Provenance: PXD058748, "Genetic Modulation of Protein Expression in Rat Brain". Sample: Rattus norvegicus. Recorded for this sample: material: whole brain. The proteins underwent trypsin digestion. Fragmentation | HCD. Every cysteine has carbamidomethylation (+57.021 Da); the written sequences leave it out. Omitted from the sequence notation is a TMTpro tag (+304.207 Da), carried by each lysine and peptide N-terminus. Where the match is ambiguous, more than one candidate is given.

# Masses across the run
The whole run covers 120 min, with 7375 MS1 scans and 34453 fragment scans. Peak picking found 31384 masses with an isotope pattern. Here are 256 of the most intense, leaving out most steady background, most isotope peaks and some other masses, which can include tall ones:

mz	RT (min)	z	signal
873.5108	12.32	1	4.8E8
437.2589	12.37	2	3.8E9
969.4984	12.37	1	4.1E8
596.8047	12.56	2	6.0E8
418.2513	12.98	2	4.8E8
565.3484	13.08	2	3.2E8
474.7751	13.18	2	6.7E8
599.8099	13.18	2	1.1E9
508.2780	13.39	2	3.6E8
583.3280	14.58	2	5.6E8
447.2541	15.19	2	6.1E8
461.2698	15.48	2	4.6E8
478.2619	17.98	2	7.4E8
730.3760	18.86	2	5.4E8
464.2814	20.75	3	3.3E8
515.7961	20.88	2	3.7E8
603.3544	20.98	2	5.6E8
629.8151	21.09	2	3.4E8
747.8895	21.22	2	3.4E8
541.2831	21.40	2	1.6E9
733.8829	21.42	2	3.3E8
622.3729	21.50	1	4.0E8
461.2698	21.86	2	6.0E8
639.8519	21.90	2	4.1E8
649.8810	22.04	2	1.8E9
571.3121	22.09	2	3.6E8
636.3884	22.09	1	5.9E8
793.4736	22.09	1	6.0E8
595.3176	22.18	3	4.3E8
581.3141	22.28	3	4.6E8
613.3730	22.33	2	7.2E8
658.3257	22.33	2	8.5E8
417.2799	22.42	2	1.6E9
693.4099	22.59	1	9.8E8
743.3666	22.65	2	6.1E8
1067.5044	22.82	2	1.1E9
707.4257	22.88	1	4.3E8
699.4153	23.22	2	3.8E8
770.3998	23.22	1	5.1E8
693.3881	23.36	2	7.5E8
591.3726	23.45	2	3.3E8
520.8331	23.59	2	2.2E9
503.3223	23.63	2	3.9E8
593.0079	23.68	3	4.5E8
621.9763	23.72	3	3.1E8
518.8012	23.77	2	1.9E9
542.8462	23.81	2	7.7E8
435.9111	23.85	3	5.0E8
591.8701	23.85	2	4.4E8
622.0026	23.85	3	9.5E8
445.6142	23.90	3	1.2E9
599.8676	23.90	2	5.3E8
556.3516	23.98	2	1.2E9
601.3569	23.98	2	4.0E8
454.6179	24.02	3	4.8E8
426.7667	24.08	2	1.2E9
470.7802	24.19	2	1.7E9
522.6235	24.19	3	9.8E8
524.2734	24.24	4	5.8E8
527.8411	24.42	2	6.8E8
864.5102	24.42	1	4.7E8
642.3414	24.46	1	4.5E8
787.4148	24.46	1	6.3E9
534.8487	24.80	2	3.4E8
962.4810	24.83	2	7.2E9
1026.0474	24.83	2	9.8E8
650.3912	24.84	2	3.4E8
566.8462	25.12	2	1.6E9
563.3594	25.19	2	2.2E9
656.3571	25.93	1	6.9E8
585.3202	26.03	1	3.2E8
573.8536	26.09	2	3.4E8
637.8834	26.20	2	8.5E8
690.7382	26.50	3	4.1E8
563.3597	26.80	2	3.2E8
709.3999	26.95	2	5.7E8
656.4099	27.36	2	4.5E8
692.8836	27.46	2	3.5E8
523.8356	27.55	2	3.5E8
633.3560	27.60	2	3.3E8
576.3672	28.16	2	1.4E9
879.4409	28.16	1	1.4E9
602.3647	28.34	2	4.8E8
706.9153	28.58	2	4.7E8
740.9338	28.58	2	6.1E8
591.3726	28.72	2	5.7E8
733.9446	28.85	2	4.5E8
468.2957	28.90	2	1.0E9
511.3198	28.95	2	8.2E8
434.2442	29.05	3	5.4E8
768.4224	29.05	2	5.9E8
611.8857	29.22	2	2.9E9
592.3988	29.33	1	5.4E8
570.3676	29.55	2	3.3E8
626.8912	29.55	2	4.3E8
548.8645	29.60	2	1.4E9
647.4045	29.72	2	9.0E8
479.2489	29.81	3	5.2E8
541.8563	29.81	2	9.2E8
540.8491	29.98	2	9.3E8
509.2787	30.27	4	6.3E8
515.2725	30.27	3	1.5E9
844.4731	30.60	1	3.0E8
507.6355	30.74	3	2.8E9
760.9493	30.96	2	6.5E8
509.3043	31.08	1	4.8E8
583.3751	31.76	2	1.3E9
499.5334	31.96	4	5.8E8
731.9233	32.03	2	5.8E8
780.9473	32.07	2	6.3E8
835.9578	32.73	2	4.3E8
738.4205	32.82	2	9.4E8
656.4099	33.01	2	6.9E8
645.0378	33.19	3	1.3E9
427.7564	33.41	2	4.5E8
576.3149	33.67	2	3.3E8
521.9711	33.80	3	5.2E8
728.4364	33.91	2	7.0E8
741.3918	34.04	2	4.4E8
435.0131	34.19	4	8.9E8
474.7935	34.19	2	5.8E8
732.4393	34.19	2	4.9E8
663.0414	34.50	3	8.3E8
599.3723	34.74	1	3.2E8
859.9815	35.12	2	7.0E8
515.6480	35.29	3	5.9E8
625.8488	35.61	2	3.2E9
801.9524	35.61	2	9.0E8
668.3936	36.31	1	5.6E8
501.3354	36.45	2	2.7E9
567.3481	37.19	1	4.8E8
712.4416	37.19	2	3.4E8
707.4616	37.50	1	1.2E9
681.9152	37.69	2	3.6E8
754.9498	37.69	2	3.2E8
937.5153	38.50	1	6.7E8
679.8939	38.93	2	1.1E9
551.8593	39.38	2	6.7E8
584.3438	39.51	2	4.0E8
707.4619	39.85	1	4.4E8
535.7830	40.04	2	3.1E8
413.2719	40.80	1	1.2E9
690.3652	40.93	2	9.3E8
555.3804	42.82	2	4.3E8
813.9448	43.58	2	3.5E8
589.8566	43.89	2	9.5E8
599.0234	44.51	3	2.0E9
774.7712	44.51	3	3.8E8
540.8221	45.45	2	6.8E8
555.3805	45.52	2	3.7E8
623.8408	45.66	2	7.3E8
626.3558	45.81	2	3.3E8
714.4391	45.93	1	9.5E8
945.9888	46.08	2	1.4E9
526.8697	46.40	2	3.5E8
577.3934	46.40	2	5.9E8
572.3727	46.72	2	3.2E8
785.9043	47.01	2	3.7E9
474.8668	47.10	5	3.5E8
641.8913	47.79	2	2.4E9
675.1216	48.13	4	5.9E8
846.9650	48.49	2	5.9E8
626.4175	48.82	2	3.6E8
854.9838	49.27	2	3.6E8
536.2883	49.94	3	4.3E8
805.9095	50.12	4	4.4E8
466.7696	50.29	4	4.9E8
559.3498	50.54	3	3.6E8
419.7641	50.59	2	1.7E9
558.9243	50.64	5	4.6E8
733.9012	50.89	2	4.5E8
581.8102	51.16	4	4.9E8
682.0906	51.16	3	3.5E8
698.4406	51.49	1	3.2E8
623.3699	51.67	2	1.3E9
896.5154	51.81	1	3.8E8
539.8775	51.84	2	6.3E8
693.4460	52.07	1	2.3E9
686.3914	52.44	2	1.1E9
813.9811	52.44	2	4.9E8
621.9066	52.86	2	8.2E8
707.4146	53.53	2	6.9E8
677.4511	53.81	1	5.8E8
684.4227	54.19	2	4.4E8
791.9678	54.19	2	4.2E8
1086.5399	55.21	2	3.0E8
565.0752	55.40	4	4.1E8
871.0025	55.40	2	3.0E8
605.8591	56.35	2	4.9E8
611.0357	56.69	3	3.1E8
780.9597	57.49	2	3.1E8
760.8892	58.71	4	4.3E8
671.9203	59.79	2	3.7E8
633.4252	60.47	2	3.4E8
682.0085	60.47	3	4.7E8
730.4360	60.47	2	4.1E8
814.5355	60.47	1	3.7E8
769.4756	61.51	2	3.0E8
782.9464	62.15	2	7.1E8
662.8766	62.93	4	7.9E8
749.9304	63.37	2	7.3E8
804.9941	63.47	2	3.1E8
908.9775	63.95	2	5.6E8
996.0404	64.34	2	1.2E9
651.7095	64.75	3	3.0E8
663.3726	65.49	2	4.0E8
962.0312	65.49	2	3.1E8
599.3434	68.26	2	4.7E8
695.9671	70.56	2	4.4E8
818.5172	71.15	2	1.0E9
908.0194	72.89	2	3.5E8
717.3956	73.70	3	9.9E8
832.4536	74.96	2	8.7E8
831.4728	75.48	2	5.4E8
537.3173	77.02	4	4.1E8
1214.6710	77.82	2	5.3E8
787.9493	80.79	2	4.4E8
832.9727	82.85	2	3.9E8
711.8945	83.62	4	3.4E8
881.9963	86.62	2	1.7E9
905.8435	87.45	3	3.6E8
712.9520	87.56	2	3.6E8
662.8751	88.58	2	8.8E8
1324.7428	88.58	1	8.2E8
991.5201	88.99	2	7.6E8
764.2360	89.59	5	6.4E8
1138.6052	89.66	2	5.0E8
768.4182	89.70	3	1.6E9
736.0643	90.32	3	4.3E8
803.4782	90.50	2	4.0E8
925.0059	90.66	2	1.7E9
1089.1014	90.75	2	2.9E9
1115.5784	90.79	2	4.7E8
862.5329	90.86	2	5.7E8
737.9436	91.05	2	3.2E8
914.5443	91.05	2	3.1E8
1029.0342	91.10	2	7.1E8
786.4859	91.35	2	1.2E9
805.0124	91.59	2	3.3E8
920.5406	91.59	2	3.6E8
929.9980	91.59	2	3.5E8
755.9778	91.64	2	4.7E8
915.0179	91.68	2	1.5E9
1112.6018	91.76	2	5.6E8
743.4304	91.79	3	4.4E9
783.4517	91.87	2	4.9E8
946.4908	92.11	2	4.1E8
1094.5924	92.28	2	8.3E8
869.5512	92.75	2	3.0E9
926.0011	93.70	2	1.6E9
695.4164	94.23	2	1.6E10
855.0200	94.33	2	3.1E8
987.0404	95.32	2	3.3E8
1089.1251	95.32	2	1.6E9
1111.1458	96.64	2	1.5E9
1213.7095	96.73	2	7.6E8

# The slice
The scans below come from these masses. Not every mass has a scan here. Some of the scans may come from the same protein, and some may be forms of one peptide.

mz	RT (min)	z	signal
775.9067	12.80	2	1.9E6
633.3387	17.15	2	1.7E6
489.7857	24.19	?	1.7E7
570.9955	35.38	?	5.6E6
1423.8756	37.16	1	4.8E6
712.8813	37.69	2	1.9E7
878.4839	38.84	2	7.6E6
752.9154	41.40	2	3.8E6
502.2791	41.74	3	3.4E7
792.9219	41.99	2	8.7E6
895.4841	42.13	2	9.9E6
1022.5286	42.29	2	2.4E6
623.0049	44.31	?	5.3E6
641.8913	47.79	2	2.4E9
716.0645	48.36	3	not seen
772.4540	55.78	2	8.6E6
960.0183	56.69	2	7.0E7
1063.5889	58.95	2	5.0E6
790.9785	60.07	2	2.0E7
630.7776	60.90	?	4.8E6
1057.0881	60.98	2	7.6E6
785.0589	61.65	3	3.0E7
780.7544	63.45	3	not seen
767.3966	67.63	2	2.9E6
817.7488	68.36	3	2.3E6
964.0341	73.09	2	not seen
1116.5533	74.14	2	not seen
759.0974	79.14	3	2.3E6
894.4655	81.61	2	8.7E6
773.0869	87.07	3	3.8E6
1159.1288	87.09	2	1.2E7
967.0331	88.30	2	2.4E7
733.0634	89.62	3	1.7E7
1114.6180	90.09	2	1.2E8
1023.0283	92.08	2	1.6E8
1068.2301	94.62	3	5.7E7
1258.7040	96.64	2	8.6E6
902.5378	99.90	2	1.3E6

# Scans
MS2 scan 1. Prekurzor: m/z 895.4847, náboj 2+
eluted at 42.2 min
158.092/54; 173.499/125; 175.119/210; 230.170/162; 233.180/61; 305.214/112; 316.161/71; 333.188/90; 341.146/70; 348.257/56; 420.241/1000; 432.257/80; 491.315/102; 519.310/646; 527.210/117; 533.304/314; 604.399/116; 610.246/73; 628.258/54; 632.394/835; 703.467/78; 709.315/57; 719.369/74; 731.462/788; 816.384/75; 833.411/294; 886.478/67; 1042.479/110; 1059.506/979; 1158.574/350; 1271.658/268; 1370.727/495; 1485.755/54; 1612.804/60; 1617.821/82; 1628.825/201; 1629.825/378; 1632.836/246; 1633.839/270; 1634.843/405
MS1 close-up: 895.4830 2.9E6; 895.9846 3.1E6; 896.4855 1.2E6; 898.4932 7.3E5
Peptide candidates: {"DVIVPENGETVGTR": 0.99}
From: Dual serine/threonine and tyrosine protein kinase (Dstyk, Q6XUX2)
Fragment assignments: 158.09 -> y1-NH3, 175.12 -> y1, 305.21 -> whole tag, 316.16 -> y3-NH3, 333.19 -> y3, 341.15 -> int(PEN), 420.24 -> b1, 432.26 -> y4, 491.32 -> a2, 519.31 -> b2, 527.21 -> int(PENGE), 533.30 -> y5, 604.40 -> a3, 628.26 -> int(PENGET), 632.39 -> b3, 703.47 -> a4, 719.37 -> y7, 731.46 -> b4, 816.38 -> y8-NH3, 833.41 -> y8, 886.48 -> prec-H2O 2+, 1042.48 -> y10-NH3, 1059.51 -> y10, 1158.57 -> y11, 1271.66 -> y12, 1370.73 -> y13

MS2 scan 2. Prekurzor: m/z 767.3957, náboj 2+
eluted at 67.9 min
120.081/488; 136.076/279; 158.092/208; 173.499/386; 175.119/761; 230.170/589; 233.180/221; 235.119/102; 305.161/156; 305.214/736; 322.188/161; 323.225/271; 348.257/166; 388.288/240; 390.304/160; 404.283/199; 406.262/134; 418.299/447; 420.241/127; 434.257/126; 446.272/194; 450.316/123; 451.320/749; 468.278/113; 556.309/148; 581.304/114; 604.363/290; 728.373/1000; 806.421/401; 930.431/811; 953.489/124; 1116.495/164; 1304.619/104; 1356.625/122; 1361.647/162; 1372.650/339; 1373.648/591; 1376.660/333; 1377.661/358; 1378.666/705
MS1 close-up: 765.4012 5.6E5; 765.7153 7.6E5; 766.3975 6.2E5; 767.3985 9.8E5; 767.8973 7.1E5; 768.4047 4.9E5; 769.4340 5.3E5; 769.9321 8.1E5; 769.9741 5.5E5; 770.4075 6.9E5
Peptide candidates: {"LADSDFASTFR": 0.99}
From: COP9 signalosome subunit 7A (Cops7a, G3V8Z9)
Fragment assignments: 120.08 -> immonium F, 158.09 -> y1-NH3, 175.12 -> y1, 305.16 -> y2-NH3, 305.21 -> whole tag, 322.19 -> y2, 390.30 -> a1, 418.30 -> b1, 581.30 -> y5, 604.36 -> b3, 728.37 -> y6, 806.42 -> b5, 930.43 -> y8, 953.49 -> b6, 1116.50 -> y10

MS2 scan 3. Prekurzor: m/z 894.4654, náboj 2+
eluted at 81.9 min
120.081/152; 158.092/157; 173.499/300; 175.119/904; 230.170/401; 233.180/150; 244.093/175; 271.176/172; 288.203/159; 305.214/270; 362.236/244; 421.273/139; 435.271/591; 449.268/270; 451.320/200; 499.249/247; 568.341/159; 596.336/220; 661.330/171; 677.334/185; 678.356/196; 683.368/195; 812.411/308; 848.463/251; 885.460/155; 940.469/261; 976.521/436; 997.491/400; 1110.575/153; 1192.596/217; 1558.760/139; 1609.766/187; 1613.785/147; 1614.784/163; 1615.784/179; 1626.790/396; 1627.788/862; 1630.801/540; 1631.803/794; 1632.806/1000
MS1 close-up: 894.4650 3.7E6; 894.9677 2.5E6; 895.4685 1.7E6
Peptide candidates: {"GSFSEQGINEFLR": 0.99}
From: Protein disulfide-isomerase A6 (Pdia6, Q63081)
Fragment assignments: 120.08 -> immonium F, 158.09 -> y1-NH3, 175.12 -> y1, 244.09 -> int(NE), 271.18 -> y2-NH3, 288.20 -> y2, 305.21 -> whole tag, 362.24 -> b1, 421.27 -> a2, 435.27 -> y3, 449.27 -> b2, 568.34 -> a3, 596.34 -> b3, 661.33 -> y5-NH3, 678.36 -> y5, 683.37 -> b4, 812.41 -> b5, 848.46 -> y7, 885.46 -> prec-H2O 2+, 940.47 -> b6, 976.52 -> y8, 997.49 -> b7, 1110.58 -> b8, 1192.60 -> y10

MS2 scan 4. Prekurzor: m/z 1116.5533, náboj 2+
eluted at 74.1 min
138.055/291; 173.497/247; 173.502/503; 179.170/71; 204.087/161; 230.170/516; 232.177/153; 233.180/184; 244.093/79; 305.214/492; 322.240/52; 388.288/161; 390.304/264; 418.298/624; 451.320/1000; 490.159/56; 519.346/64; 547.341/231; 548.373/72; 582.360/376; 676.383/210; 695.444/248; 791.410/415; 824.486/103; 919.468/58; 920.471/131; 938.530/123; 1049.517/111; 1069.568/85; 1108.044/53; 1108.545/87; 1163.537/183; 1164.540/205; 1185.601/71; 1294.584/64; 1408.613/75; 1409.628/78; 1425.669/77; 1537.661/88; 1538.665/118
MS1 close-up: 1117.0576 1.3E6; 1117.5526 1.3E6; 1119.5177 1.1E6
Peptide candidates: {"LEEDQEDMNELMK": 0.99}
From: Unconventional myosin-XVIIIa (Myo18a, D3ZFD0)
Fragment assignments: 244.09 -> int(DQ), 305.21 -> whole tag, 390.30 -> a1, 418.30 -> b1, 451.32 -> y1, 490.16 -> int(EDMN), 519.35 -> a2, 547.34 -> b2, 582.36 -> y2, 676.38 -> b3, 695.44 -> y3, 791.41 -> b4, 824.49 -> y4, 919.47 -> b5, 938.53 -> y5, 1069.57 -> y6, 1108.04 -> prec-NH3 2+, 1108.55 -> prec-NH3 2+ M+1, 1163.54 -> b7, 1164.54 -> b7 M+1, 1294.58 -> b8, 1408.61 -> b9, 1537.66 -> b10, 1538.67 -> b10 M+1

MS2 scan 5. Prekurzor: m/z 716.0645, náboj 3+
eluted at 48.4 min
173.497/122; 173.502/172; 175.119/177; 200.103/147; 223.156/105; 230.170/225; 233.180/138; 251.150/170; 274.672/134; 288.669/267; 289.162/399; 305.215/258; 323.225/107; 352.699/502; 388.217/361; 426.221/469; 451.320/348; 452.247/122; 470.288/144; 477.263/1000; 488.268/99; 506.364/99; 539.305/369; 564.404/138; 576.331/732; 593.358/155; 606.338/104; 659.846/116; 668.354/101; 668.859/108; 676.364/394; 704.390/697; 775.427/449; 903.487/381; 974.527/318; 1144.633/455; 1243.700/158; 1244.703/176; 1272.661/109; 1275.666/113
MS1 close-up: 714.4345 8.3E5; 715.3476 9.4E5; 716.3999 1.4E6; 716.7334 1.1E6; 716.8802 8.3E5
Peptide candidates: {"GDVQAQVGLGQLHLHGGR": 0.99}
From: Protein sel-1 homolog 1 (Sel1l, Q80Z70)
Fragment assignments: 175.12 -> y1, 200.10 -> int(QA), 223.16 -> int(LH-CO), 251.15 -> int(LH), 289.16 -> y3, 305.22 -> whole tag, 426.22 -> y4, 477.26 -> b2, 539.31 -> y5, 576.33 -> b3, 676.36 -> y6, 704.39 -> b4, 775.43 -> b5, 903.49 -> b6, 974.53 -> y9, 1144.63 -> y11, 1243.70 -> y12, 1244.70 -> y12 M+1

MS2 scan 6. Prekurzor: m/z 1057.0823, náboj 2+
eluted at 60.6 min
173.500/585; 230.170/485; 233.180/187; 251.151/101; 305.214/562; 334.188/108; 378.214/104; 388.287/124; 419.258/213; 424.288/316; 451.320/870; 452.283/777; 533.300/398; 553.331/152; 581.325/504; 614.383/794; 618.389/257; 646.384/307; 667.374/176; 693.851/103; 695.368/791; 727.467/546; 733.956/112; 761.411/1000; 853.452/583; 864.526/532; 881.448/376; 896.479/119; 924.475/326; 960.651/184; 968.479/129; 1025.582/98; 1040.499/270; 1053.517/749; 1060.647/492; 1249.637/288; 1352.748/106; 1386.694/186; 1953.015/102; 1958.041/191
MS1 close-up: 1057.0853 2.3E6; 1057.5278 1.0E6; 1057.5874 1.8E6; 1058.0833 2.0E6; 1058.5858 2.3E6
Peptide candidates: {"NNIDYEPVHLYK": 0.99}
From: 5'-nucleotidase domain containing 3 (Nt5dc3, D3ZAI6)
Fragment assignments: 251.15 -> int(HL), 305.21 -> whole tag, 334.19 -> int(PVH), 419.26 -> b1, 451.32 -> y1, 533.30 -> b2, 614.38 -> y2, 618.39 -> a3, 646.38 -> b3, 693.85 -> b9 2+, 727.47 -> y3, 761.41 -> b4, 864.53 -> y4, 896.48 -> a5, 924.48 -> b5, 1053.52 -> b6, 1060.65 -> y6, 1249.64 -> b8, 1352.75 -> y8, 1386.69 -> b9

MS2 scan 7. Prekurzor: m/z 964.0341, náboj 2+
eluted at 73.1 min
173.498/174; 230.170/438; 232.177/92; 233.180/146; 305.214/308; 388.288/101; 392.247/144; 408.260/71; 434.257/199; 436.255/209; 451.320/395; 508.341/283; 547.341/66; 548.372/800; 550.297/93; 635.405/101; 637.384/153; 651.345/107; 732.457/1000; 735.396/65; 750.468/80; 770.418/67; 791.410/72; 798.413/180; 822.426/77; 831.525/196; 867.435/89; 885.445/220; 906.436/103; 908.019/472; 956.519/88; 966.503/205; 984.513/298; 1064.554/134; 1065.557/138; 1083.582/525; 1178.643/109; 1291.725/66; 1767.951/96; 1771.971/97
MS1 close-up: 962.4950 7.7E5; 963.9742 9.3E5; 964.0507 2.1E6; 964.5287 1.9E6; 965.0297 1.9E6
Peptide candidates: {"ELEDDLNETLK": 0.60}
From: DENN domain containing 1B (Dennd1b, A0A8I6G9D3), if the peptide is right
Fragment assignments: 305.21 -> whole tag, 434.26 -> b1, 451.32 -> y1, 547.34 -> b2, 791.41 -> b4, 906.44 -> b5

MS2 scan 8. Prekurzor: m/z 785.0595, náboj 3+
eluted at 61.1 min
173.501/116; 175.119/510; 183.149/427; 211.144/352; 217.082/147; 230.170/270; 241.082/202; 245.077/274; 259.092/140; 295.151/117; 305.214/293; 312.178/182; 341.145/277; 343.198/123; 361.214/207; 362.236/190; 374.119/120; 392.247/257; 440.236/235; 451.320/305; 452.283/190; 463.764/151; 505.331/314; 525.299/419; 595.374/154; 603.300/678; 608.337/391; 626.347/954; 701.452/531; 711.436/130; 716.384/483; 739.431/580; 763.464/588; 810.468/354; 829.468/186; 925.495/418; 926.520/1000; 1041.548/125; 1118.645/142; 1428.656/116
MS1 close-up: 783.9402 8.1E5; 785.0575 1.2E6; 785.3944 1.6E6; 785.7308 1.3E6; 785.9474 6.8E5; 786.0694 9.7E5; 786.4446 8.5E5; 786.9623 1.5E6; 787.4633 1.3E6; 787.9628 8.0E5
Peptide candidates: {"GYTLADEEEDPLIYQHR": 0.99}
From: Serine/threonine-protein kinase mTOR (Mtor, P42346)
Fragment assignments: 175.12 -> y1, 183.15 -> int(PL-CO), 211.14 -> int(PL), 217.08 -> int(DE-CO), 241.08 -> int(EE-H2O), 245.08 -> int(DE), 259.09 -> int(EE), 295.15 -> y2-NH3, 305.21 -> whole tag, 312.18 -> y2, 362.24 -> b1, 374.12 -> int(DEE), 440.24 -> y3, 463.76 -> y7 2+, 525.30 -> b2, 603.30 -> y4, 608.34 -> b3-H2O, 626.35 -> b3, 711.44 -> a4, 716.38 -> y5, 739.43 -> b4, 810.47 -> b5, 829.47 -> y6, 925.50 -> b6, 926.52 -> y7, 1041.55 -> y8

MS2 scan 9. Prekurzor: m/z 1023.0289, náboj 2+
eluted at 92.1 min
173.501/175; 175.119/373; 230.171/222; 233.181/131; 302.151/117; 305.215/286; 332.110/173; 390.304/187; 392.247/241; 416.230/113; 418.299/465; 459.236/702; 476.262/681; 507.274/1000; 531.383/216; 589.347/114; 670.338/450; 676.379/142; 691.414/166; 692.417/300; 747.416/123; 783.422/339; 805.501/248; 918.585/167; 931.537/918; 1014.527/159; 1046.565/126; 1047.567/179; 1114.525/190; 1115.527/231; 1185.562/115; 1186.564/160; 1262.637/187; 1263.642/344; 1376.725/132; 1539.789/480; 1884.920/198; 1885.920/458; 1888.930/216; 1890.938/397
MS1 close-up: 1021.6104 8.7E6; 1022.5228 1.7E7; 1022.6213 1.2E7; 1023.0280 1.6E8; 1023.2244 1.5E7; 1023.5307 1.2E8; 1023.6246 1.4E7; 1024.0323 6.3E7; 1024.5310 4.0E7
Peptide candidates: {"SDYISEDALASLPGFR": 0.99}
From: Glycerophosphocholine cholinephosphodiesterase ENPP6 (Enpp6, B0BND0)
Fragment assignments: 175.12 -> y1, 302.15 -> int(PGF), 305.22 -> whole tag, 332.11 -> int(SED), 392.25 -> b1, 459.24 -> y4-NH3, 476.26 -> y4, 507.27 -> b2, 589.35 -> y5, 670.34 -> b3, 676.38 -> y6, 747.42 -> y7, 783.42 -> b4, 931.54 -> y9, 1014.53 -> prec-NH3 2+, 1046.57 -> y10, 1114.53 -> b7, 1115.53 -> b7 M+1, 1185.56 -> b8, 1186.56 -> b8 M+1, 1262.64 -> y12

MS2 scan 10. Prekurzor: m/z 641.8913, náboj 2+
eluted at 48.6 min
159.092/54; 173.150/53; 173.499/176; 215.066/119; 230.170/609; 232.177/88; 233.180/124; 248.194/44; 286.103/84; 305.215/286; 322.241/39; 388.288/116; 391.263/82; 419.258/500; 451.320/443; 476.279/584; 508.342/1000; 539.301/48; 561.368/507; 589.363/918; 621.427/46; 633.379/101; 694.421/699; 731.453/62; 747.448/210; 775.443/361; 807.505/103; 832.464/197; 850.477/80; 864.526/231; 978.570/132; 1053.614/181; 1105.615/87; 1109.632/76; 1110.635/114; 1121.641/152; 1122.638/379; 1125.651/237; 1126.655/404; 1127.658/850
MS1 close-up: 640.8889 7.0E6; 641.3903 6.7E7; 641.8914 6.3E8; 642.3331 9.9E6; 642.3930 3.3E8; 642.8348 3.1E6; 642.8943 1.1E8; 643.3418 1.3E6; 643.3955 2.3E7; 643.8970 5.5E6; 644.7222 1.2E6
Peptide candidates: {"GGGWGLK": 0.35}
From: Glycine rich extracellular protein 1 (Grep1, A0A8I6A9U7), if the peptide is right
Fragment assignments: 159.09 -> immonium W, 305.22 -> whole tag, 391.26 -> a2, 419.26 -> b2, 451.32 -> y1, 476.28 -> b3, 621.43 -> y3, 633.38 -> prec-NH3 2+, 807.51 -> y4, 832.46 -> b6, 864.53 -> y5

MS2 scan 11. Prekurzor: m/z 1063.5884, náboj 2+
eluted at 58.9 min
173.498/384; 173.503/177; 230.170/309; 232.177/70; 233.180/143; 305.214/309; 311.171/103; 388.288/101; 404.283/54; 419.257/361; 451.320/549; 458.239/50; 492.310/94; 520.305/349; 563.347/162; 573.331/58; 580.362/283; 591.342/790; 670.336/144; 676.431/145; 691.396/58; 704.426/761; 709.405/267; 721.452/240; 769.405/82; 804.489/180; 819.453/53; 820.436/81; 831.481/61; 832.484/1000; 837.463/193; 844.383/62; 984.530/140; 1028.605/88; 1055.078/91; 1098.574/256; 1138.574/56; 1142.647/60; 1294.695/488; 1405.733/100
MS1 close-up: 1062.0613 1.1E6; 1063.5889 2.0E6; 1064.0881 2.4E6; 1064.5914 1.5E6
Peptide candidates: {"NTALQPVNFQEEK": 0.99}
From: Inactive tyrosine-protein kinase PRAG1 (Prag1, D3ZMK9)
Fragment assignments: 305.21 -> whole tag, 311.17 -> int(PVN), 419.26 -> b1, 451.32 -> y1, 458.24 -> int(PVNF), 492.31 -> a2, 520.31 -> b2, 563.35 -> a3, 573.33 -> b3-H2O, 580.36 -> y2, 591.34 -> b3, 676.43 -> a4, 691.40 -> y3-H2O, 704.43 -> b4, 709.41 -> y3, 804.49 -> a5, 819.45 -> y4-H2O, 820.44 -> y4-NH3, 832.48 -> b5, 837.46 -> y4, 984.53 -> y5, 1028.61 -> b7, 1055.08 -> prec-NH3 2+, 1098.57 -> y6, 1142.65 -> b8, 1294.70 -> y8, 1405.73 -> y9-NH3

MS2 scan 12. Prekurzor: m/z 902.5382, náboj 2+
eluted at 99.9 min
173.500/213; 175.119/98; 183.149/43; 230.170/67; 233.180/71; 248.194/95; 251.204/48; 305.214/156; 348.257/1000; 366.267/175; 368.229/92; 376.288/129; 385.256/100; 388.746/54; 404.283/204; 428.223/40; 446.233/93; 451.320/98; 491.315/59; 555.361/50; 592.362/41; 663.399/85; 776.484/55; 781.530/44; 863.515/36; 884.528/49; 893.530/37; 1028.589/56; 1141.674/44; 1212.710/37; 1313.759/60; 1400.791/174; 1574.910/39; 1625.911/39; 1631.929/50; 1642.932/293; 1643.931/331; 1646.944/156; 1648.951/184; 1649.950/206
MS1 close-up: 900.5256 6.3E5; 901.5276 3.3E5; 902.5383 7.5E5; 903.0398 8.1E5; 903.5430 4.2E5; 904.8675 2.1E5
Peptide candidates: {"VSTALSCLLGLPLR": 0.99}
From: RNA 3'-terminal phosphate cyclase (Rtca, A0A8I6AF49)
Fragment assignments: 175.12 -> y1, 305.21 -> whole tag, 368.23 -> y3-NH3, 376.29 -> a1, 385.26 -> y3, 404.28 -> b1, 491.32 -> b2, 555.36 -> y5, 592.36 -> b3, 663.40 -> b4, 776.48 -> b5, 781.53 -> y7, 863.52 -> b6, 893.53 -> prec-H2O 2+, 1028.59 -> y9, 1141.67 -> y10, 1212.71 -> y11, 1313.76 -> y12, 1400.79 -> y13

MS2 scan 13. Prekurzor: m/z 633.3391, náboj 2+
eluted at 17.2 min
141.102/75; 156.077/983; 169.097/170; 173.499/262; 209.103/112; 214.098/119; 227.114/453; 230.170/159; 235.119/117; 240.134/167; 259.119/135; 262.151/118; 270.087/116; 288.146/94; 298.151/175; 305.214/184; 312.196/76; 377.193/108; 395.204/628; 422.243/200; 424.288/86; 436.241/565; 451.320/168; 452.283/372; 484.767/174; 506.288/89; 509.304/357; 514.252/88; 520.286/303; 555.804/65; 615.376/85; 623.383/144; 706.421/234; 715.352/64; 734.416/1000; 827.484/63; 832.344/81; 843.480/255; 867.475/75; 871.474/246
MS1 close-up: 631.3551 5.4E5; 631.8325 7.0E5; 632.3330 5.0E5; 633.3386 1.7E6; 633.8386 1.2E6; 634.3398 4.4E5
Peptide candidates: unknown

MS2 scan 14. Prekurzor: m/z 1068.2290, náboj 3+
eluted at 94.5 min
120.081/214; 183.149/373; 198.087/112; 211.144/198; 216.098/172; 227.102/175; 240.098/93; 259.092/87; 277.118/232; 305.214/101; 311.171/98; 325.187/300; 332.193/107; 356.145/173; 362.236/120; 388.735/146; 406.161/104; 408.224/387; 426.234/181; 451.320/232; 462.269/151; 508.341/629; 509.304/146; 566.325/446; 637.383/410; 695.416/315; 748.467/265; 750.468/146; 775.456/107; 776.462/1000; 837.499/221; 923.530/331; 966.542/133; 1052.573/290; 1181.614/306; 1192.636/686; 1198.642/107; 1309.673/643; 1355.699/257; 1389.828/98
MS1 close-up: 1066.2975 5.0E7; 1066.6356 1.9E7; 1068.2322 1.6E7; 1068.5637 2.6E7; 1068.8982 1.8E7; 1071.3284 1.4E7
Peptide candidates: {"GFGPIFEEQPINTIYPEESLEGK": 0.99}
From: Contactin-1 (Cntn1, Q63198)
Fragment assignments: 120.08 -> immonium F, 183.15 -> int(PI-CO), 198.09 -> int(NT-H2O), 211.14 -> int(PI), 216.10 -> int(NT), 227.10 -> int(PE), 259.09 -> int(EE), 277.12 -> int(FE), 305.21 -> whole tag, 325.19 -> int(PIN), 356.15 -> int(PEE), 362.24 -> b1, 406.16 -> int(FEE), 426.23 -> int(PINT), 451.32 -> y1, 508.34 -> y2, 509.30 -> b2, 566.33 -> b3, 637.38 -> y3, 748.47 -> a5, 750.47 -> y4, 776.46 -> b5, 837.50 -> y5, 923.53 -> b6, 966.54 -> y6, 1052.57 -> b7, 1181.61 -> b8, 1192.64 -> y8, 1309.67 -> b9, 1355.70 -> y9

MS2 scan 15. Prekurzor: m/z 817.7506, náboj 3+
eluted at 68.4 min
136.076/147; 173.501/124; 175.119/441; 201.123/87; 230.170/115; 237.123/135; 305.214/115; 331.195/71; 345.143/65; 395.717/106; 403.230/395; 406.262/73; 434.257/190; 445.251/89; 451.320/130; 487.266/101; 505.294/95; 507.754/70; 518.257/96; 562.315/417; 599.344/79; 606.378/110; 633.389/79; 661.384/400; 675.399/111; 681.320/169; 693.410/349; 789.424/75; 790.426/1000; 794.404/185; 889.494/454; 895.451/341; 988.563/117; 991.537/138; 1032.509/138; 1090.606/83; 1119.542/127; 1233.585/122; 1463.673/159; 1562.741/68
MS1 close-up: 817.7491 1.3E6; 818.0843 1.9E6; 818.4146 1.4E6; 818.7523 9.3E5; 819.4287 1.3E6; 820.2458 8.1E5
Peptide candidates: {"EAGVEVVTENSHTLYDLDR": 0.99}
From: Cryptochrome-2 (Cry2, Q923I8)
Fragment assignments: 136.08 -> immonium Y, 175.12 -> y1, 201.12 -> int(VT), 305.21 -> whole tag, 345.14 -> int(TEN), 403.23 -> y3, 406.26 -> a1, 434.26 -> b1, 505.29 -> b2, 507.75 -> y8-H2O 2+, 518.26 -> y4, 562.32 -> b3, 633.39 -> a4, 661.38 -> b4, 681.32 -> y5, 790.43 -> b5, 794.40 -> y6, 889.49 -> b6, 895.45 -> y7, 988.56 -> b7, 1032.51 -> y8, 1119.54 -> y9, 1233.59 -> y10, 1463.67 -> y12, 1562.74 -> y13

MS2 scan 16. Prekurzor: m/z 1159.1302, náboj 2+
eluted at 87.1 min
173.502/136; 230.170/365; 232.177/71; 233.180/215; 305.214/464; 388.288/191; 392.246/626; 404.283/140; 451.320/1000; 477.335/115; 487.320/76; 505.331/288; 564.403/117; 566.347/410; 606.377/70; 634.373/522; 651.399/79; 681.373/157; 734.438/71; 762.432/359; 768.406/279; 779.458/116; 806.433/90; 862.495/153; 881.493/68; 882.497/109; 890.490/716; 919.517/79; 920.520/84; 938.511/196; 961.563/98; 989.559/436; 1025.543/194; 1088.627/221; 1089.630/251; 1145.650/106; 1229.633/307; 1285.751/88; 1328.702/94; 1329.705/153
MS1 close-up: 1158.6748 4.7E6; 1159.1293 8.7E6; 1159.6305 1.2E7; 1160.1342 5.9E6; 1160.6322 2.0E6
Peptide candidates: {"SIEQQVVGFSGLSDDK": 0.99}
From: BAG family molecular chaperone regulator 5 (Bag5, Q5QJC9)
Fragment assignments: 305.21 -> whole tag, 392.25 -> b1, 451.32 -> y1, 477.34 -> a2, 487.32 -> b2-H2O, 505.33 -> b2, 566.35 -> y2, 606.38 -> a3, 634.37 -> b3, 681.37 -> y3, 734.44 -> a4, 762.43 -> b4, 768.41 -> y4, 862.50 -> a5, 881.49 -> y5, 890.49 -> b5, 938.51 -> y6, 961.56 -> a6, 989.56 -> b6, 1025.54 -> y7, 1088.63 -> b7, 1089.63 -> b7 M+1, 1145.65 -> b8, 1229.63 -> y9, 1328.70 -> y10

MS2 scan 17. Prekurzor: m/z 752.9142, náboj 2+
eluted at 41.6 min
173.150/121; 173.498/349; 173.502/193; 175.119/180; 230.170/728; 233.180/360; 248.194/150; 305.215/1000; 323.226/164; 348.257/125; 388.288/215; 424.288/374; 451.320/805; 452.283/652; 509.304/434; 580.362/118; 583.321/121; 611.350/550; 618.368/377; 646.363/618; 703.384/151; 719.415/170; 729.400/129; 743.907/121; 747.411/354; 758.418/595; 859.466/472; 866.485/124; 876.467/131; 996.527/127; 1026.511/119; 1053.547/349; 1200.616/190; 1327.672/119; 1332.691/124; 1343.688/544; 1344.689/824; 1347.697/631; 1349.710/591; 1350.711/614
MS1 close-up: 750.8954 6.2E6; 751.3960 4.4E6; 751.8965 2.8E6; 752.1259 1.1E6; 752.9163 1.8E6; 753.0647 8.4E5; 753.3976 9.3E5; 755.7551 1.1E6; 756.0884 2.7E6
Peptide candidates: {"FGHTFCK": 0.99}
From: Transcriptional activator protein Pur-alpha (Fragments) (Pura, P86252)
Fragment assignments: 305.22 -> whole tag, 424.29 -> a1, 451.32 -> y1, 452.28 -> b1, 509.30 -> b2, 611.35 -> y2, 618.37 -> a3, 646.36 -> b3, 719.42 -> a4, 729.40 -> b4-H2O, 743.91 -> prec-H2O 2+, 747.41 -> b4, 758.42 -> y3, 859.47 -> y4, 876.47 -> b5-H2O, 996.53 -> y5, 1053.55 -> y6

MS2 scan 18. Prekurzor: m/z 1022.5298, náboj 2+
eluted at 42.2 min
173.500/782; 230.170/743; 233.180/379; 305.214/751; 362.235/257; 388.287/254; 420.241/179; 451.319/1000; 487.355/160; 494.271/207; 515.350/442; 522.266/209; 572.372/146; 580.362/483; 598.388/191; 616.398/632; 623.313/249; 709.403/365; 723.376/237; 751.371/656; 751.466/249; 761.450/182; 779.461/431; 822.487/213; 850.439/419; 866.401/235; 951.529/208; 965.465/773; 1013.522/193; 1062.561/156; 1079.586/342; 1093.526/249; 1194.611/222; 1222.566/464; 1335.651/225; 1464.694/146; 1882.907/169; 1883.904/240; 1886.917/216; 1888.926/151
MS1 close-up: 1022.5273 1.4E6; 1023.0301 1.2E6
Peptide candidates: {"GCTQVDQEIEEK": 0.99}
From: Fibronectin type III domain containing 3a (Fndc3a, A0A8I6AXU9)
Fragment assignments: 305.21 -> whole tag, 362.24 -> b1, 451.32 -> y1, 494.27 -> a2, 522.27 -> b2, 580.36 -> y2, 623.31 -> b3, 709.40 -> y3, 723.38 -> a4, 751.37 -> b4, 822.49 -> y4, 850.44 -> b5, 951.53 -> y5, 965.47 -> b6, 1013.52 -> prec-H2O 2+, 1062.56 -> y6-NH3, 1079.59 -> y6, 1093.53 -> b7, 1194.61 -> y7, 1222.57 -> b8, 1335.65 -> b9, 1464.69 -> b10

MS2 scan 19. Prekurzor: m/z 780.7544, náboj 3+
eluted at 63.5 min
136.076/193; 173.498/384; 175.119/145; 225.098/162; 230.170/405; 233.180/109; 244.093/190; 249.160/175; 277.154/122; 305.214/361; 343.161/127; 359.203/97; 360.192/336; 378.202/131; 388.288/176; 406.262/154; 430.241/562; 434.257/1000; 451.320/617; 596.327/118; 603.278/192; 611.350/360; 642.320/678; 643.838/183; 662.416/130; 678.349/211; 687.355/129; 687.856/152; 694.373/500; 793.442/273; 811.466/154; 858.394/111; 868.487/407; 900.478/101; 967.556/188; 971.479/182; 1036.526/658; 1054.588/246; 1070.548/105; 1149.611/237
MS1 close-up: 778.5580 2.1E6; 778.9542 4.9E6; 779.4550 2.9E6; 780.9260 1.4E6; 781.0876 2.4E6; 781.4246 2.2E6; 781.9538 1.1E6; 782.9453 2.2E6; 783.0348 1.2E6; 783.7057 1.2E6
Peptide candidates: {"EPYVQDIHSVGSLCK": 0.99}
From: Rho GTPase activating protein 32 (Arhgap32, A0ABK0LN08)
Fragment assignments: 136.08 -> immonium Y, 225.10 -> int(HS), 244.09 -> int(QD), 305.21 -> whole tag, 343.16 -> int(VQD), 360.19 -> int(PYV), 406.26 -> a1, 434.26 -> b1, 451.32 -> y1, 596.33 -> y8 2+, 603.28 -> int(PYVQD), 611.35 -> y2, 643.84 -> b8 2+, 678.35 -> b9-H2O 2+, 687.36 -> b9 2+, 687.86 -> b9 2+ M+1, 694.37 -> b3, 793.44 -> b4, 811.47 -> y4, 868.49 -> y5, 967.56 -> y6, 1036.53 -> b6, 1054.59 -> y7, 1149.61 -> b7

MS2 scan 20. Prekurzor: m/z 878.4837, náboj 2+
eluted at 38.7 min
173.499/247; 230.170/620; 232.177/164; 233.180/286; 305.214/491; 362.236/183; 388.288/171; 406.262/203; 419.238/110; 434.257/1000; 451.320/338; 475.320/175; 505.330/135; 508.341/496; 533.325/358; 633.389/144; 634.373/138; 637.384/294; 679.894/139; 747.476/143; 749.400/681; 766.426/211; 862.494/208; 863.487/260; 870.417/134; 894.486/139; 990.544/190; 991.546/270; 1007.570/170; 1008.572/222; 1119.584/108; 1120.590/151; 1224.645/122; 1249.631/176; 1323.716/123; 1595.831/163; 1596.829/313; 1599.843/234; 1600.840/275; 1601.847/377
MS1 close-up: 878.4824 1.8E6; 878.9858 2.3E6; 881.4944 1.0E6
Peptide candidates: {"EVTDLQEEGK": 0.99}
From: Parvin, beta (Predicted) (Parvb_predicted, A6HTB6)
Fragment assignments: 305.21 -> whole tag, 406.26 -> a1, 434.26 -> b1, 451.32 -> y1, 505.33 -> a2, 508.34 -> y2, 533.33 -> b2, 634.37 -> b3, 637.38 -> y3, 749.40 -> b4, 766.43 -> y4, 894.49 -> y5, 990.54 -> b6, 1007.57 -> y6, 1119.58 -> b7

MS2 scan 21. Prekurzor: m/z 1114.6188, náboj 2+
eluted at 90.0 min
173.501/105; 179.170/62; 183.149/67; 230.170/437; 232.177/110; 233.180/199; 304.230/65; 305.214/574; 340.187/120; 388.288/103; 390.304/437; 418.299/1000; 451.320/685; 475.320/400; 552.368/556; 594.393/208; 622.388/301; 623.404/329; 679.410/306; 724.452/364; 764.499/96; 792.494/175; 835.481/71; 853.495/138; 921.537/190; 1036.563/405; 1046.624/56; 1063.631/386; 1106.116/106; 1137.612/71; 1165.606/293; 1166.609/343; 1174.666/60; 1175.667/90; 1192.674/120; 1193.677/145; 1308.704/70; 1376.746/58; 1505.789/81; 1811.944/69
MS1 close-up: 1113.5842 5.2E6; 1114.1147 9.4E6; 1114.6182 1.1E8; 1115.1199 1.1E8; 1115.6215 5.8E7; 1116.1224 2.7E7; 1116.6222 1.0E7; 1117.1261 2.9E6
Peptide candidates: {"LGFGLEDEPLETATK": 0.99}
From: Erlin-2 (Erlin2, B5DEH2)
Fragment assignments: 305.21 -> whole tag, 340.19 -> int(EPL), 390.30 -> a1, 418.30 -> b1, 451.32 -> y1, 475.32 -> b2, 552.37 -> y2, 594.39 -> a3, 622.39 -> b3, 623.40 -> y3, 679.41 -> b4, 724.45 -> y4, 764.50 -> a5, 792.49 -> b5, 835.48 -> y5-H2O, 853.50 -> y5, 921.54 -> b6, 1036.56 -> b7, 1063.63 -> y7, 1106.12 -> prec-NH3 2+, 1137.61 -> a8, 1165.61 -> b8, 1166.61 -> b8 M+1, 1174.67 -> y8-H2O, 1192.67 -> y8, 1193.68 -> y8 M+1

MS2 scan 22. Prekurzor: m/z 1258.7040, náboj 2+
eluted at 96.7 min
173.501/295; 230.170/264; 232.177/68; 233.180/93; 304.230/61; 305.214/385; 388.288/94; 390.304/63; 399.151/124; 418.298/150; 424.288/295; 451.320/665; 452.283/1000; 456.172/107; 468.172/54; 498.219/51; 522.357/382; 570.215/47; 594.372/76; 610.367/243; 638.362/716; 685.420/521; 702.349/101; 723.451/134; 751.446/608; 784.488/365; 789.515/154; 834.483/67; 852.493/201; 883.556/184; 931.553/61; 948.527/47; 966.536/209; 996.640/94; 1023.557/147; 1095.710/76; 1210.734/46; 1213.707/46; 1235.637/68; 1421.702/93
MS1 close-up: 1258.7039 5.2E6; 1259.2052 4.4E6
Peptide candidates: {"FWITNGPDADVLVVYAK": 0.99}
From: Isovaleryl-CoA dehydrogenase, mitochondrial (Ivd, P12007)
Fragment assignments: 305.21 -> whole tag, 399.15 -> int(PDAD), 424.29 -> a1, 451.32 -> y1, 452.28 -> b1, 498.22 -> int(PDADV), 522.36 -> y2, 610.37 -> a2, 638.36 -> b2, 685.42 -> y3, 723.45 -> a3, 751.45 -> b3, 784.49 -> y4, 834.48 -> b4-H2O, 852.49 -> b4, 883.56 -> y5, 948.53 -> b5-H2O, 966.54 -> b5, 996.64 -> y6, 1023.56 -> b6, 1095.71 -> y7, 1210.73 -> y8, 1235.64 -> b8, 1421.70 -> b10

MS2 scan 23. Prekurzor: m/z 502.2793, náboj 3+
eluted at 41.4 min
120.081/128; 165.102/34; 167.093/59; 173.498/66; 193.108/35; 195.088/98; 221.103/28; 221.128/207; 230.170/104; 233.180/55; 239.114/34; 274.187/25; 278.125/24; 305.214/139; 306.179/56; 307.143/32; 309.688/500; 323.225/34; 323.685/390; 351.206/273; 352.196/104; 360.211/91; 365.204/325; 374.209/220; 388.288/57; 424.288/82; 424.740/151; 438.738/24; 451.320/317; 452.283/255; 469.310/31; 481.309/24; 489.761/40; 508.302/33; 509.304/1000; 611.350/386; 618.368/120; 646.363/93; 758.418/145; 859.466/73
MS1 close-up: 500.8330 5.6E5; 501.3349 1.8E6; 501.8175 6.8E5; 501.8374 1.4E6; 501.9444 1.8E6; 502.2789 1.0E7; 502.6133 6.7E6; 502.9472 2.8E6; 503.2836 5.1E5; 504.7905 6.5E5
Same neutral mass as scan 17, at another charge and at about the same time. The peaks in common include scan 17's b1, b2, b3, y1, y2, y3 and y4.
Peptide candidates: {"FGHTFCK": 0.99}
From: Transcriptional activator protein Pur-alpha (Fragments) (Pura, P86252)
Fragment assignments: 120.08 -> immonium F, 167.09 -> int(GH-CO), 195.09 -> int(GH), 221.10 -> int(HT-H2O), 239.11 -> int(HT), 305.21 -> whole tag, 306.18 -> y2 2+, 323.69 -> b3 2+, 365.20 -> b4-H2O 2+, 374.21 -> b4 2+, 424.29 -> a1, 438.74 -> b5-H2O 2+, 451.32 -> y1, 452.28 -> b1, 481.31 -> a2, 489.76 -> y5-H2O 2+, 509.30 -> b2, 611.35 -> y2, 618.37 -> a3, 646.36 -> b3, 758.42 -> y3, 859.47 -> y4

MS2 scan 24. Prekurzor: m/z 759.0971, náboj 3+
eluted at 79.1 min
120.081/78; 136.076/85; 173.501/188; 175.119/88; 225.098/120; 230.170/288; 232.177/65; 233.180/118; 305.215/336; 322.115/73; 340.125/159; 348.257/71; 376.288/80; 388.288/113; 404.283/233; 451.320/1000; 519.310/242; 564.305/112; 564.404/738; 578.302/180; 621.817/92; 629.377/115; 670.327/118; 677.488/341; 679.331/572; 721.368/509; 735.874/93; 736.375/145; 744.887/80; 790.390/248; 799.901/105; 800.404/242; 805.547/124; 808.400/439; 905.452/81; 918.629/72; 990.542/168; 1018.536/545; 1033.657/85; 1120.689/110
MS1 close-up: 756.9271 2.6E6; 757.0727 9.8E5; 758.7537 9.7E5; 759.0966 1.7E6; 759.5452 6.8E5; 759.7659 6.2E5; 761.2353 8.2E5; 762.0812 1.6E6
Peptide candidates: {"VDSDSPLHSDLQILK": 0.99}
From: Ubiquitin conjugating enzyme E2 Q2 (Ube2q2, D4A1G2)
Fragment assignments: 225.10 -> int(HS), 305.22 -> whole tag, 322.12 -> int(HSD-H2O), 340.13 -> int(HSD), 376.29 -> a1, 404.28 -> b1, 451.32 -> y1, 519.31 -> b2, 564.40 -> y2, 578.30 -> b8 2+, 621.82 -> b9 2+, 629.38 -> y8 2+, 670.33 -> b10-H2O 2+, 677.49 -> y3, 679.33 -> b10 2+, 721.37 -> b4, 735.87 -> b11 2+, 736.38 -> b11 2+ M+1, 790.39 -> b5-H2O, 799.90 -> b12 2+, 805.55 -> y4, 808.40 -> b5, 905.45 -> b6, 918.63 -> y5, 990.54 -> a7, 1018.54 -> b7, 1033.66 -> y6, 1120.69 -> y7

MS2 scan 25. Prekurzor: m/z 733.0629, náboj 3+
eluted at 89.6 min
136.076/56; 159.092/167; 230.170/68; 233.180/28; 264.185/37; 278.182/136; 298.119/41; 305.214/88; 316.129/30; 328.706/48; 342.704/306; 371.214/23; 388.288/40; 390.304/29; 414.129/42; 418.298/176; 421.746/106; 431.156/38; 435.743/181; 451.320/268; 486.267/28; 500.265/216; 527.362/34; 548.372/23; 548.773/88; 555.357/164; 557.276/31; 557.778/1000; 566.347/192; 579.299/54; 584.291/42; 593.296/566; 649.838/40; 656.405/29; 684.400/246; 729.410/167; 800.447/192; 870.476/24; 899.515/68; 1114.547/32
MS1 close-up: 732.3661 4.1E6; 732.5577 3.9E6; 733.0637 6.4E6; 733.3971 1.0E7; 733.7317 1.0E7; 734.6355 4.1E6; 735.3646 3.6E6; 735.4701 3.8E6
Peptide candidates: {"LHEWEDALVAYDK": 0.99}
From: Serine/threonine-protein kinase mTOR (Mtor, P42346)
Fragment assignments: 136.08 -> immonium Y, 159.09 -> immonium W, 278.18 -> b2 2+, 298.12 -> int(EW-H2O), 305.21 -> whole tag, 316.13 -> int(EW), 342.70 -> b3 2+, 390.30 -> a1, 418.30 -> b1, 431.16 -> int(WED), 435.74 -> b4 2+, 451.32 -> y1, 500.27 -> b5 2+, 527.36 -> a2, 548.77 -> b6-H2O 2+, 555.36 -> b2, 557.78 -> b6 2+, 566.35 -> y2, 584.29 -> b7-H2O 2+, 593.30 -> b7 2+, 649.84 -> b8 2+, 656.41 -> a3, 684.40 -> b3, 729.41 -> y3, 800.45 -> y4, 870.48 -> b4, 899.52 -> y5, 1114.55 -> b6

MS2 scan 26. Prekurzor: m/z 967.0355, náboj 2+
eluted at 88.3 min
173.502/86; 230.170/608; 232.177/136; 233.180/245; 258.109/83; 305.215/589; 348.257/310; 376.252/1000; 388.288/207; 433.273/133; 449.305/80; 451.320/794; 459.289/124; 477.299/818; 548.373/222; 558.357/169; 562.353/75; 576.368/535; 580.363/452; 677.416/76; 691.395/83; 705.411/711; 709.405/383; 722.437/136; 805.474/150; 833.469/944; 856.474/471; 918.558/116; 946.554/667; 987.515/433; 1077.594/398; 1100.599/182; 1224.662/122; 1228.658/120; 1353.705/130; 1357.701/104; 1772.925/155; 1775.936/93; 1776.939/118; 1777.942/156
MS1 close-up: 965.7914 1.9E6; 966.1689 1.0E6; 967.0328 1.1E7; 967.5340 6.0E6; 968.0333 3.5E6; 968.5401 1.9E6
Peptide candidates: {"ATVEQLMFEEK": 0.99}
From: Rab GTPase-binding effector protein 1 (Rabep1, O35550)
Fragment assignments: 258.11 -> int(EQ), 305.22 -> whole tag, 348.26 -> a1, 376.25 -> b1, 449.31 -> a2, 451.32 -> y1, 459.29 -> b2-H2O, 477.30 -> b2, 548.37 -> a3, 558.36 -> b3-H2O, 562.35 -> y2-H2O, 576.37 -> b3, 580.36 -> y2, 677.42 -> a4, 691.40 -> y3-H2O, 705.41 -> b4, 709.41 -> y3, 805.47 -> a5, 833.47 -> b5, 856.47 -> y4, 918.56 -> a6, 946.55 -> b6, 987.52 -> y5, 1077.59 -> b7, 1100.60 -> y6, 1224.66 -> b8, 1228.66 -> y7, 1353.71 -> b9, 1357.70 -> y8

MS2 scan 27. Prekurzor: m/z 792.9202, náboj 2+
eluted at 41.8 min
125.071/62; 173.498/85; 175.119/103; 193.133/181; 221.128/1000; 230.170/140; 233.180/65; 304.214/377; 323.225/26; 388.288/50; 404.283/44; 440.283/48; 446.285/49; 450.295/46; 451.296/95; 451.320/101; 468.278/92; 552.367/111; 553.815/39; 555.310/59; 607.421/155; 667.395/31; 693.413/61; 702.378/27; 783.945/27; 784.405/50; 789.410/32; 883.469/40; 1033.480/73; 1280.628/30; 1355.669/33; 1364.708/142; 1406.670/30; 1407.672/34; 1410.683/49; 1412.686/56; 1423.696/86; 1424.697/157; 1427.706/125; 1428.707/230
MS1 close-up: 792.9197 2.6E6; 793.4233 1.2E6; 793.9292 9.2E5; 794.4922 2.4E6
Peptide candidates: {"YSFSEDTK": 0.99}
From: Sorbin and SH3 domain containing 1 (Sorbs1, A0ABK0LDC1)
Fragment assignments: 440.28 -> a1, 451.32 -> y1, 468.28 -> b1, 552.37 -> y2, 555.31 -> b2, 667.40 -> y3, 702.38 -> b3, 784.41 -> prec-NH3 2+, 789.41 -> b4, 883.47 -> y5, 1033.48 -> b6

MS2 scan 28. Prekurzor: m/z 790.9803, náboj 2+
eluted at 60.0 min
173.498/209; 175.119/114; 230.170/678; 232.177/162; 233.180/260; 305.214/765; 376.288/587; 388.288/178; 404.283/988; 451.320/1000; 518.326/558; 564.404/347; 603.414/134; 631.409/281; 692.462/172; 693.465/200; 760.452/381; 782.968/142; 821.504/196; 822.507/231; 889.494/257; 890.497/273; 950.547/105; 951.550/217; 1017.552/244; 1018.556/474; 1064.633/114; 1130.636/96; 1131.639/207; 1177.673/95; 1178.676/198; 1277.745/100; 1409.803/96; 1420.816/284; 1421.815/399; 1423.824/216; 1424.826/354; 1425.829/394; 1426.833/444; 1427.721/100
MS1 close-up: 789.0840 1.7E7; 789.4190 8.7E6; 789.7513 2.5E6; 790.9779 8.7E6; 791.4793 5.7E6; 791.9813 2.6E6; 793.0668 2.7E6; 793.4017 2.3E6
Peptide candidates: {"VNLEEQLK": 0.99}
From: Rab GTPase-binding effector protein 1 (Rabep1, O35550)
Fragment assignments: 305.21 -> whole tag, 376.29 -> a1, 404.28 -> b1, 451.32 -> y1, 518.33 -> b2, 564.40 -> y2, 603.41 -> a3, 631.41 -> b3, 692.46 -> y3, 760.45 -> b4, 821.50 -> y4, 889.49 -> b5, 890.50 -> b5 M+1, 950.55 -> y5, 1017.55 -> b6, 1130.64 -> b7, 1177.67 -> y7

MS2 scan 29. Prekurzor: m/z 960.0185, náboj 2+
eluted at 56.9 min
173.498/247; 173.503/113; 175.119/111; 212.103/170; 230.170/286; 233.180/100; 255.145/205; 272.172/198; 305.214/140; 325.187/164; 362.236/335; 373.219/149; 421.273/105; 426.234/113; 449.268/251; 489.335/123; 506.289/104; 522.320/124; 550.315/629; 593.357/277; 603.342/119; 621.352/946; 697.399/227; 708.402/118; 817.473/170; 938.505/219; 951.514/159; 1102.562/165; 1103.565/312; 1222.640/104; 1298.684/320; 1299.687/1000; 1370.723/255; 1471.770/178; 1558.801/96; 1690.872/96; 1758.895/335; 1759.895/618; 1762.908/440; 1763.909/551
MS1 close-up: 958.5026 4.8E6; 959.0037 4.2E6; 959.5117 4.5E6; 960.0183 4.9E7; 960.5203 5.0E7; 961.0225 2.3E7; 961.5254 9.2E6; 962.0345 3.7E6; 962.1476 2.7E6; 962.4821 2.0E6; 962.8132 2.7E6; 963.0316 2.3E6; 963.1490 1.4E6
Peptide candidates: {"GSTAPVGGGSFPNITPR": 0.99}
From: Protein disulfide-isomerase A6 (Pdia6, Q63081)
Fragment assignments: 175.12 -> y1, 212.10 -> int(PN), 255.15 -> y2-NH3, 272.17 -> y2, 305.21 -> whole tag, 325.19 -> int(PNI), 362.24 -> b1, 373.22 -> y3, 421.27 -> a2, 426.23 -> int(PNIT), 449.27 -> b2, 522.32 -> a3, 550.32 -> b3, 593.36 -> a4, 603.34 -> b4-H2O, 621.35 -> b4, 697.40 -> y6, 817.47 -> b6, 1102.56 -> y11, 1222.64 -> b11, 1298.68 -> y13

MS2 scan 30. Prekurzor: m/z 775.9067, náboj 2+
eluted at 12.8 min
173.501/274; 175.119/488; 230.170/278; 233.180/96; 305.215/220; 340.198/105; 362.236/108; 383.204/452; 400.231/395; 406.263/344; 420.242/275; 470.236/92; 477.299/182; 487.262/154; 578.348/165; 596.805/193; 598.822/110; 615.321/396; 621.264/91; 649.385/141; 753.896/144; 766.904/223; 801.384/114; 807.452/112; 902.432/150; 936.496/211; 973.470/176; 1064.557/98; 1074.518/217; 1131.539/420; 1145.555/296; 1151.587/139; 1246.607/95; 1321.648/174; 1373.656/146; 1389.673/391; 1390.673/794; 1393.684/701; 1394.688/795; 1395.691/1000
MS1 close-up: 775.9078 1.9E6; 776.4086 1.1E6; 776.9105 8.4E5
Peptide candidates: {"TATATGEQSPGAR": 0.99}
From: E3 ubiquitin-protein ligase (Wwp2, A0ABK0LVG9)
Fragment assignments: 175.12 -> y1, 305.22 -> whole tag, 383.20 -> y4-NH3, 400.23 -> y4, 406.26 -> b1, 470.24 -> y5-NH3, 477.30 -> b2, 487.26 -> y5, 578.35 -> b3, 615.32 -> y6, 649.39 -> b4, 766.90 -> prec-H2O 2+, 801.38 -> y8, 807.45 -> b6, 902.43 -> y9, 936.50 -> b7, 973.47 -> y10, 1064.56 -> b8, 1074.52 -> y11, 1145.56 -> y12, 1151.59 -> b9

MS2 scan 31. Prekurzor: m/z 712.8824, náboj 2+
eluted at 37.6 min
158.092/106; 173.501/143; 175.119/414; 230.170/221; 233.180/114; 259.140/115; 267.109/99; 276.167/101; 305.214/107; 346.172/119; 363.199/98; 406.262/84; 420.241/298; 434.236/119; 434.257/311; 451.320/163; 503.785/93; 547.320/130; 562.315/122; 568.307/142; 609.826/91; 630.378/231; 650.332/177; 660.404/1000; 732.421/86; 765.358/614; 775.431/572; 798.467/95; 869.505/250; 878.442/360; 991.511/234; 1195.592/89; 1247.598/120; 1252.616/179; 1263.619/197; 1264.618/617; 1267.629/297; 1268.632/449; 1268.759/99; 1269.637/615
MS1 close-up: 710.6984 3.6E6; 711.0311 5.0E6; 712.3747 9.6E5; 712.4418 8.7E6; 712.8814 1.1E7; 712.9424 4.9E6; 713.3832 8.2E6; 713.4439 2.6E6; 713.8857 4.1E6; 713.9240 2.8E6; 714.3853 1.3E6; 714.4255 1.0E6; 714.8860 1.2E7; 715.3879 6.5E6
Peptide candidates: {"ETDDILASTR": 0.99}
From: Zinc transporter ZIP12 (Slc39a12, A0ABK0LAK9)
Fragment assignments: 158.09 -> y1-NH3, 175.12 -> y1, 259.14 -> y2-NH3, 276.17 -> y2, 305.21 -> whole tag, 346.17 -> y3-NH3, 363.20 -> y3, 406.26 -> a1, 434.24 -> y4, 434.26 -> b1, 547.32 -> y5, 650.33 -> b3, 660.40 -> y6, 765.36 -> b4, 775.43 -> y7, 878.44 -> b5

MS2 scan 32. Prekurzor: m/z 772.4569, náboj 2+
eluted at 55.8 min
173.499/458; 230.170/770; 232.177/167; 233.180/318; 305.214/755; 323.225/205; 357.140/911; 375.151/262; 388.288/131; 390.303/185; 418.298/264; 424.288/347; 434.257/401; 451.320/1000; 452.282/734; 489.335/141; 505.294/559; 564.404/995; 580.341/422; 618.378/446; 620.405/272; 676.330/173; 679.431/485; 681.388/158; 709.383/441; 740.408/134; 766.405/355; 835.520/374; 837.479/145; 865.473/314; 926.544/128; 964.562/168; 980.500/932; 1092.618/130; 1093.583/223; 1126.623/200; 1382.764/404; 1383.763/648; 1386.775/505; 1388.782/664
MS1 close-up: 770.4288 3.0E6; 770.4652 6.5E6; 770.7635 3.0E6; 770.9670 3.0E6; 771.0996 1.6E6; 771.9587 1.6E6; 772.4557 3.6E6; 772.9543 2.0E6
Peptide candidates: {"FQEGVDIK": 0.90}
From: Junctophilin (Jph1, A6JF93)
Fragment assignments: 305.21 -> whole tag, 424.29 -> a1, 451.32 -> y1, 452.28 -> b1, 564.40 -> y2, 580.34 -> b2, 679.43 -> y3, 681.39 -> a3, 709.38 -> b3, 766.41 -> b4, 835.52 -> y5, 837.48 -> a5, 865.47 -> b5, 964.56 -> y6, 980.50 -> b6, 1092.62 -> y7, 1093.58 -> b7

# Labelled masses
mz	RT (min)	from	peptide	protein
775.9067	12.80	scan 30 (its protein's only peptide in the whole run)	TATATGEQSPGAR	Wwp2 (rests on one peptide)
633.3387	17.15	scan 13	unknown	-
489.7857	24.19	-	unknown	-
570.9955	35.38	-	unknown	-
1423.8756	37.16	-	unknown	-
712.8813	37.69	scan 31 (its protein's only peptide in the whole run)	ETDDILASTR	Slc39a12 (rests on one peptide)
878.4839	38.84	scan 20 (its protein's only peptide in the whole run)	EVTDLQEEGK	Parvin, beta (Predicted) (A6HTB6) (rests on one peptide)
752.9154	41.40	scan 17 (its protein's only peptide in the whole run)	FGHTFCK	Pura (rests on one peptide)
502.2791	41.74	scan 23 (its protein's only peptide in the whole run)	FGHTFCK	Pura (rests on one peptide)
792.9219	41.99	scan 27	YSFSEDTK	Sorbs1
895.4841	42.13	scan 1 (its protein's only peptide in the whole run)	DVIVPENGETVGTR	Dstyk (rests on one peptide)
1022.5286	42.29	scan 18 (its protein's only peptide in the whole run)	GCTQVDQEIEEK	Fndc3a (rests on one peptide)
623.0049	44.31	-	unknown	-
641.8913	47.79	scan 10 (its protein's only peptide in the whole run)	GGGWGLK (only a guess)	Grep1, if the peptide is right (rests on one peptide)
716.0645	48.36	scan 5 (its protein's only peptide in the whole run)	GDVQAQVGLGQLHLHGGR	Sel1l (rests on one peptide)
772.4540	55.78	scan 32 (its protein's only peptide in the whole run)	FQEGVDIK	Jph1 (rests on one peptide)
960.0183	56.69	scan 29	GSTAPVGGGSFPNITPR	Pdia6
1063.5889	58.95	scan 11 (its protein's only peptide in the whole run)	NTALQPVNFQEEK	Prag1 (rests on one peptide)
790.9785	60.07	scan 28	VNLEEQLK	Rabep1
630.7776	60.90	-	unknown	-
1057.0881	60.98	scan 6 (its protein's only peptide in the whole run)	NNIDYEPVHLYK	Nt5dc3 (rests on one peptide)
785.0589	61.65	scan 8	GYTLADEEEDPLIYQHR	Mtor
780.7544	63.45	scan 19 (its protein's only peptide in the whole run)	EPYVQDIHSVGSLCK	Arhgap32 (rests on one peptide)
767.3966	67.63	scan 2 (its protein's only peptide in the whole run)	LADSDFASTFR	Cops7a (rests on one peptide)
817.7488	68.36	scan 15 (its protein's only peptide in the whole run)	EAGVEVVTENSHTLYDLDR	Cry2 (rests on one peptide)
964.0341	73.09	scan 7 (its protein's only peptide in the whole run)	ELEDDLNETLK (uncertain)	Dennd1b, if the peptide is right (rests on one peptide)
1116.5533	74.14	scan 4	LEEDQEDMNELMK	Myo18a
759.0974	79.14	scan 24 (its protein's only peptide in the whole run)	VDSDSPLHSDLQILK	Ube2q2 (rests on one peptide)
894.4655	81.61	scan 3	GSFSEQGINEFLR	Pdia6
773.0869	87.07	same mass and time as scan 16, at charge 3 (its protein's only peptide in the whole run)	SIEQQVVGFSGLSDDK	Bag5 (rests on one peptide)
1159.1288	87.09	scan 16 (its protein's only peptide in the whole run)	SIEQQVVGFSGLSDDK	Bag5 (rests on one peptide)
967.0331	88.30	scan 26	ATVEQLMFEEK	Rabep1
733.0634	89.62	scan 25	LHEWEDALVAYDK	Mtor
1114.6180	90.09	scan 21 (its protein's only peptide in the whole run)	LGFGLEDEPLETATK	Erlin2 (rests on one peptide)
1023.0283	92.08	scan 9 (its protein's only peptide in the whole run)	SDYISEDALASLPGFR	Enpp6 (rests on one peptide)
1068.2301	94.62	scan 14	GFGPIFEEQPINTIYPEESLEGK	Cntn1
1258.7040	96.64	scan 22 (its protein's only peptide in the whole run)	FWITNGPDADVLVVYAK	Ivd (rests on one peptide)
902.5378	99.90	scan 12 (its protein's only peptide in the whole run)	VSTALSCLLGLPLR	Rtca (rests on one peptide)

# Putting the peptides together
- Scans 3 and 29: 2 peptides of Protein disulfide-isomerase A6 (Pdia6, Q63081). These scans cover residues 374-386 and 393-409 of its 440 residues.
- Scans 8 and 25: 2 peptides of Serine/threonine-protein kinase mTOR (Mtor, P42346). These scans cover residues 1219-1235 and 1453-1465 of its 2549 residues.
- Scans 26 and 28: 2 peptides of Rab GTPase-binding effector protein 1 (Rabep1, O35550). These scans cover residues 777-784 and 791-801 of its 862 residues.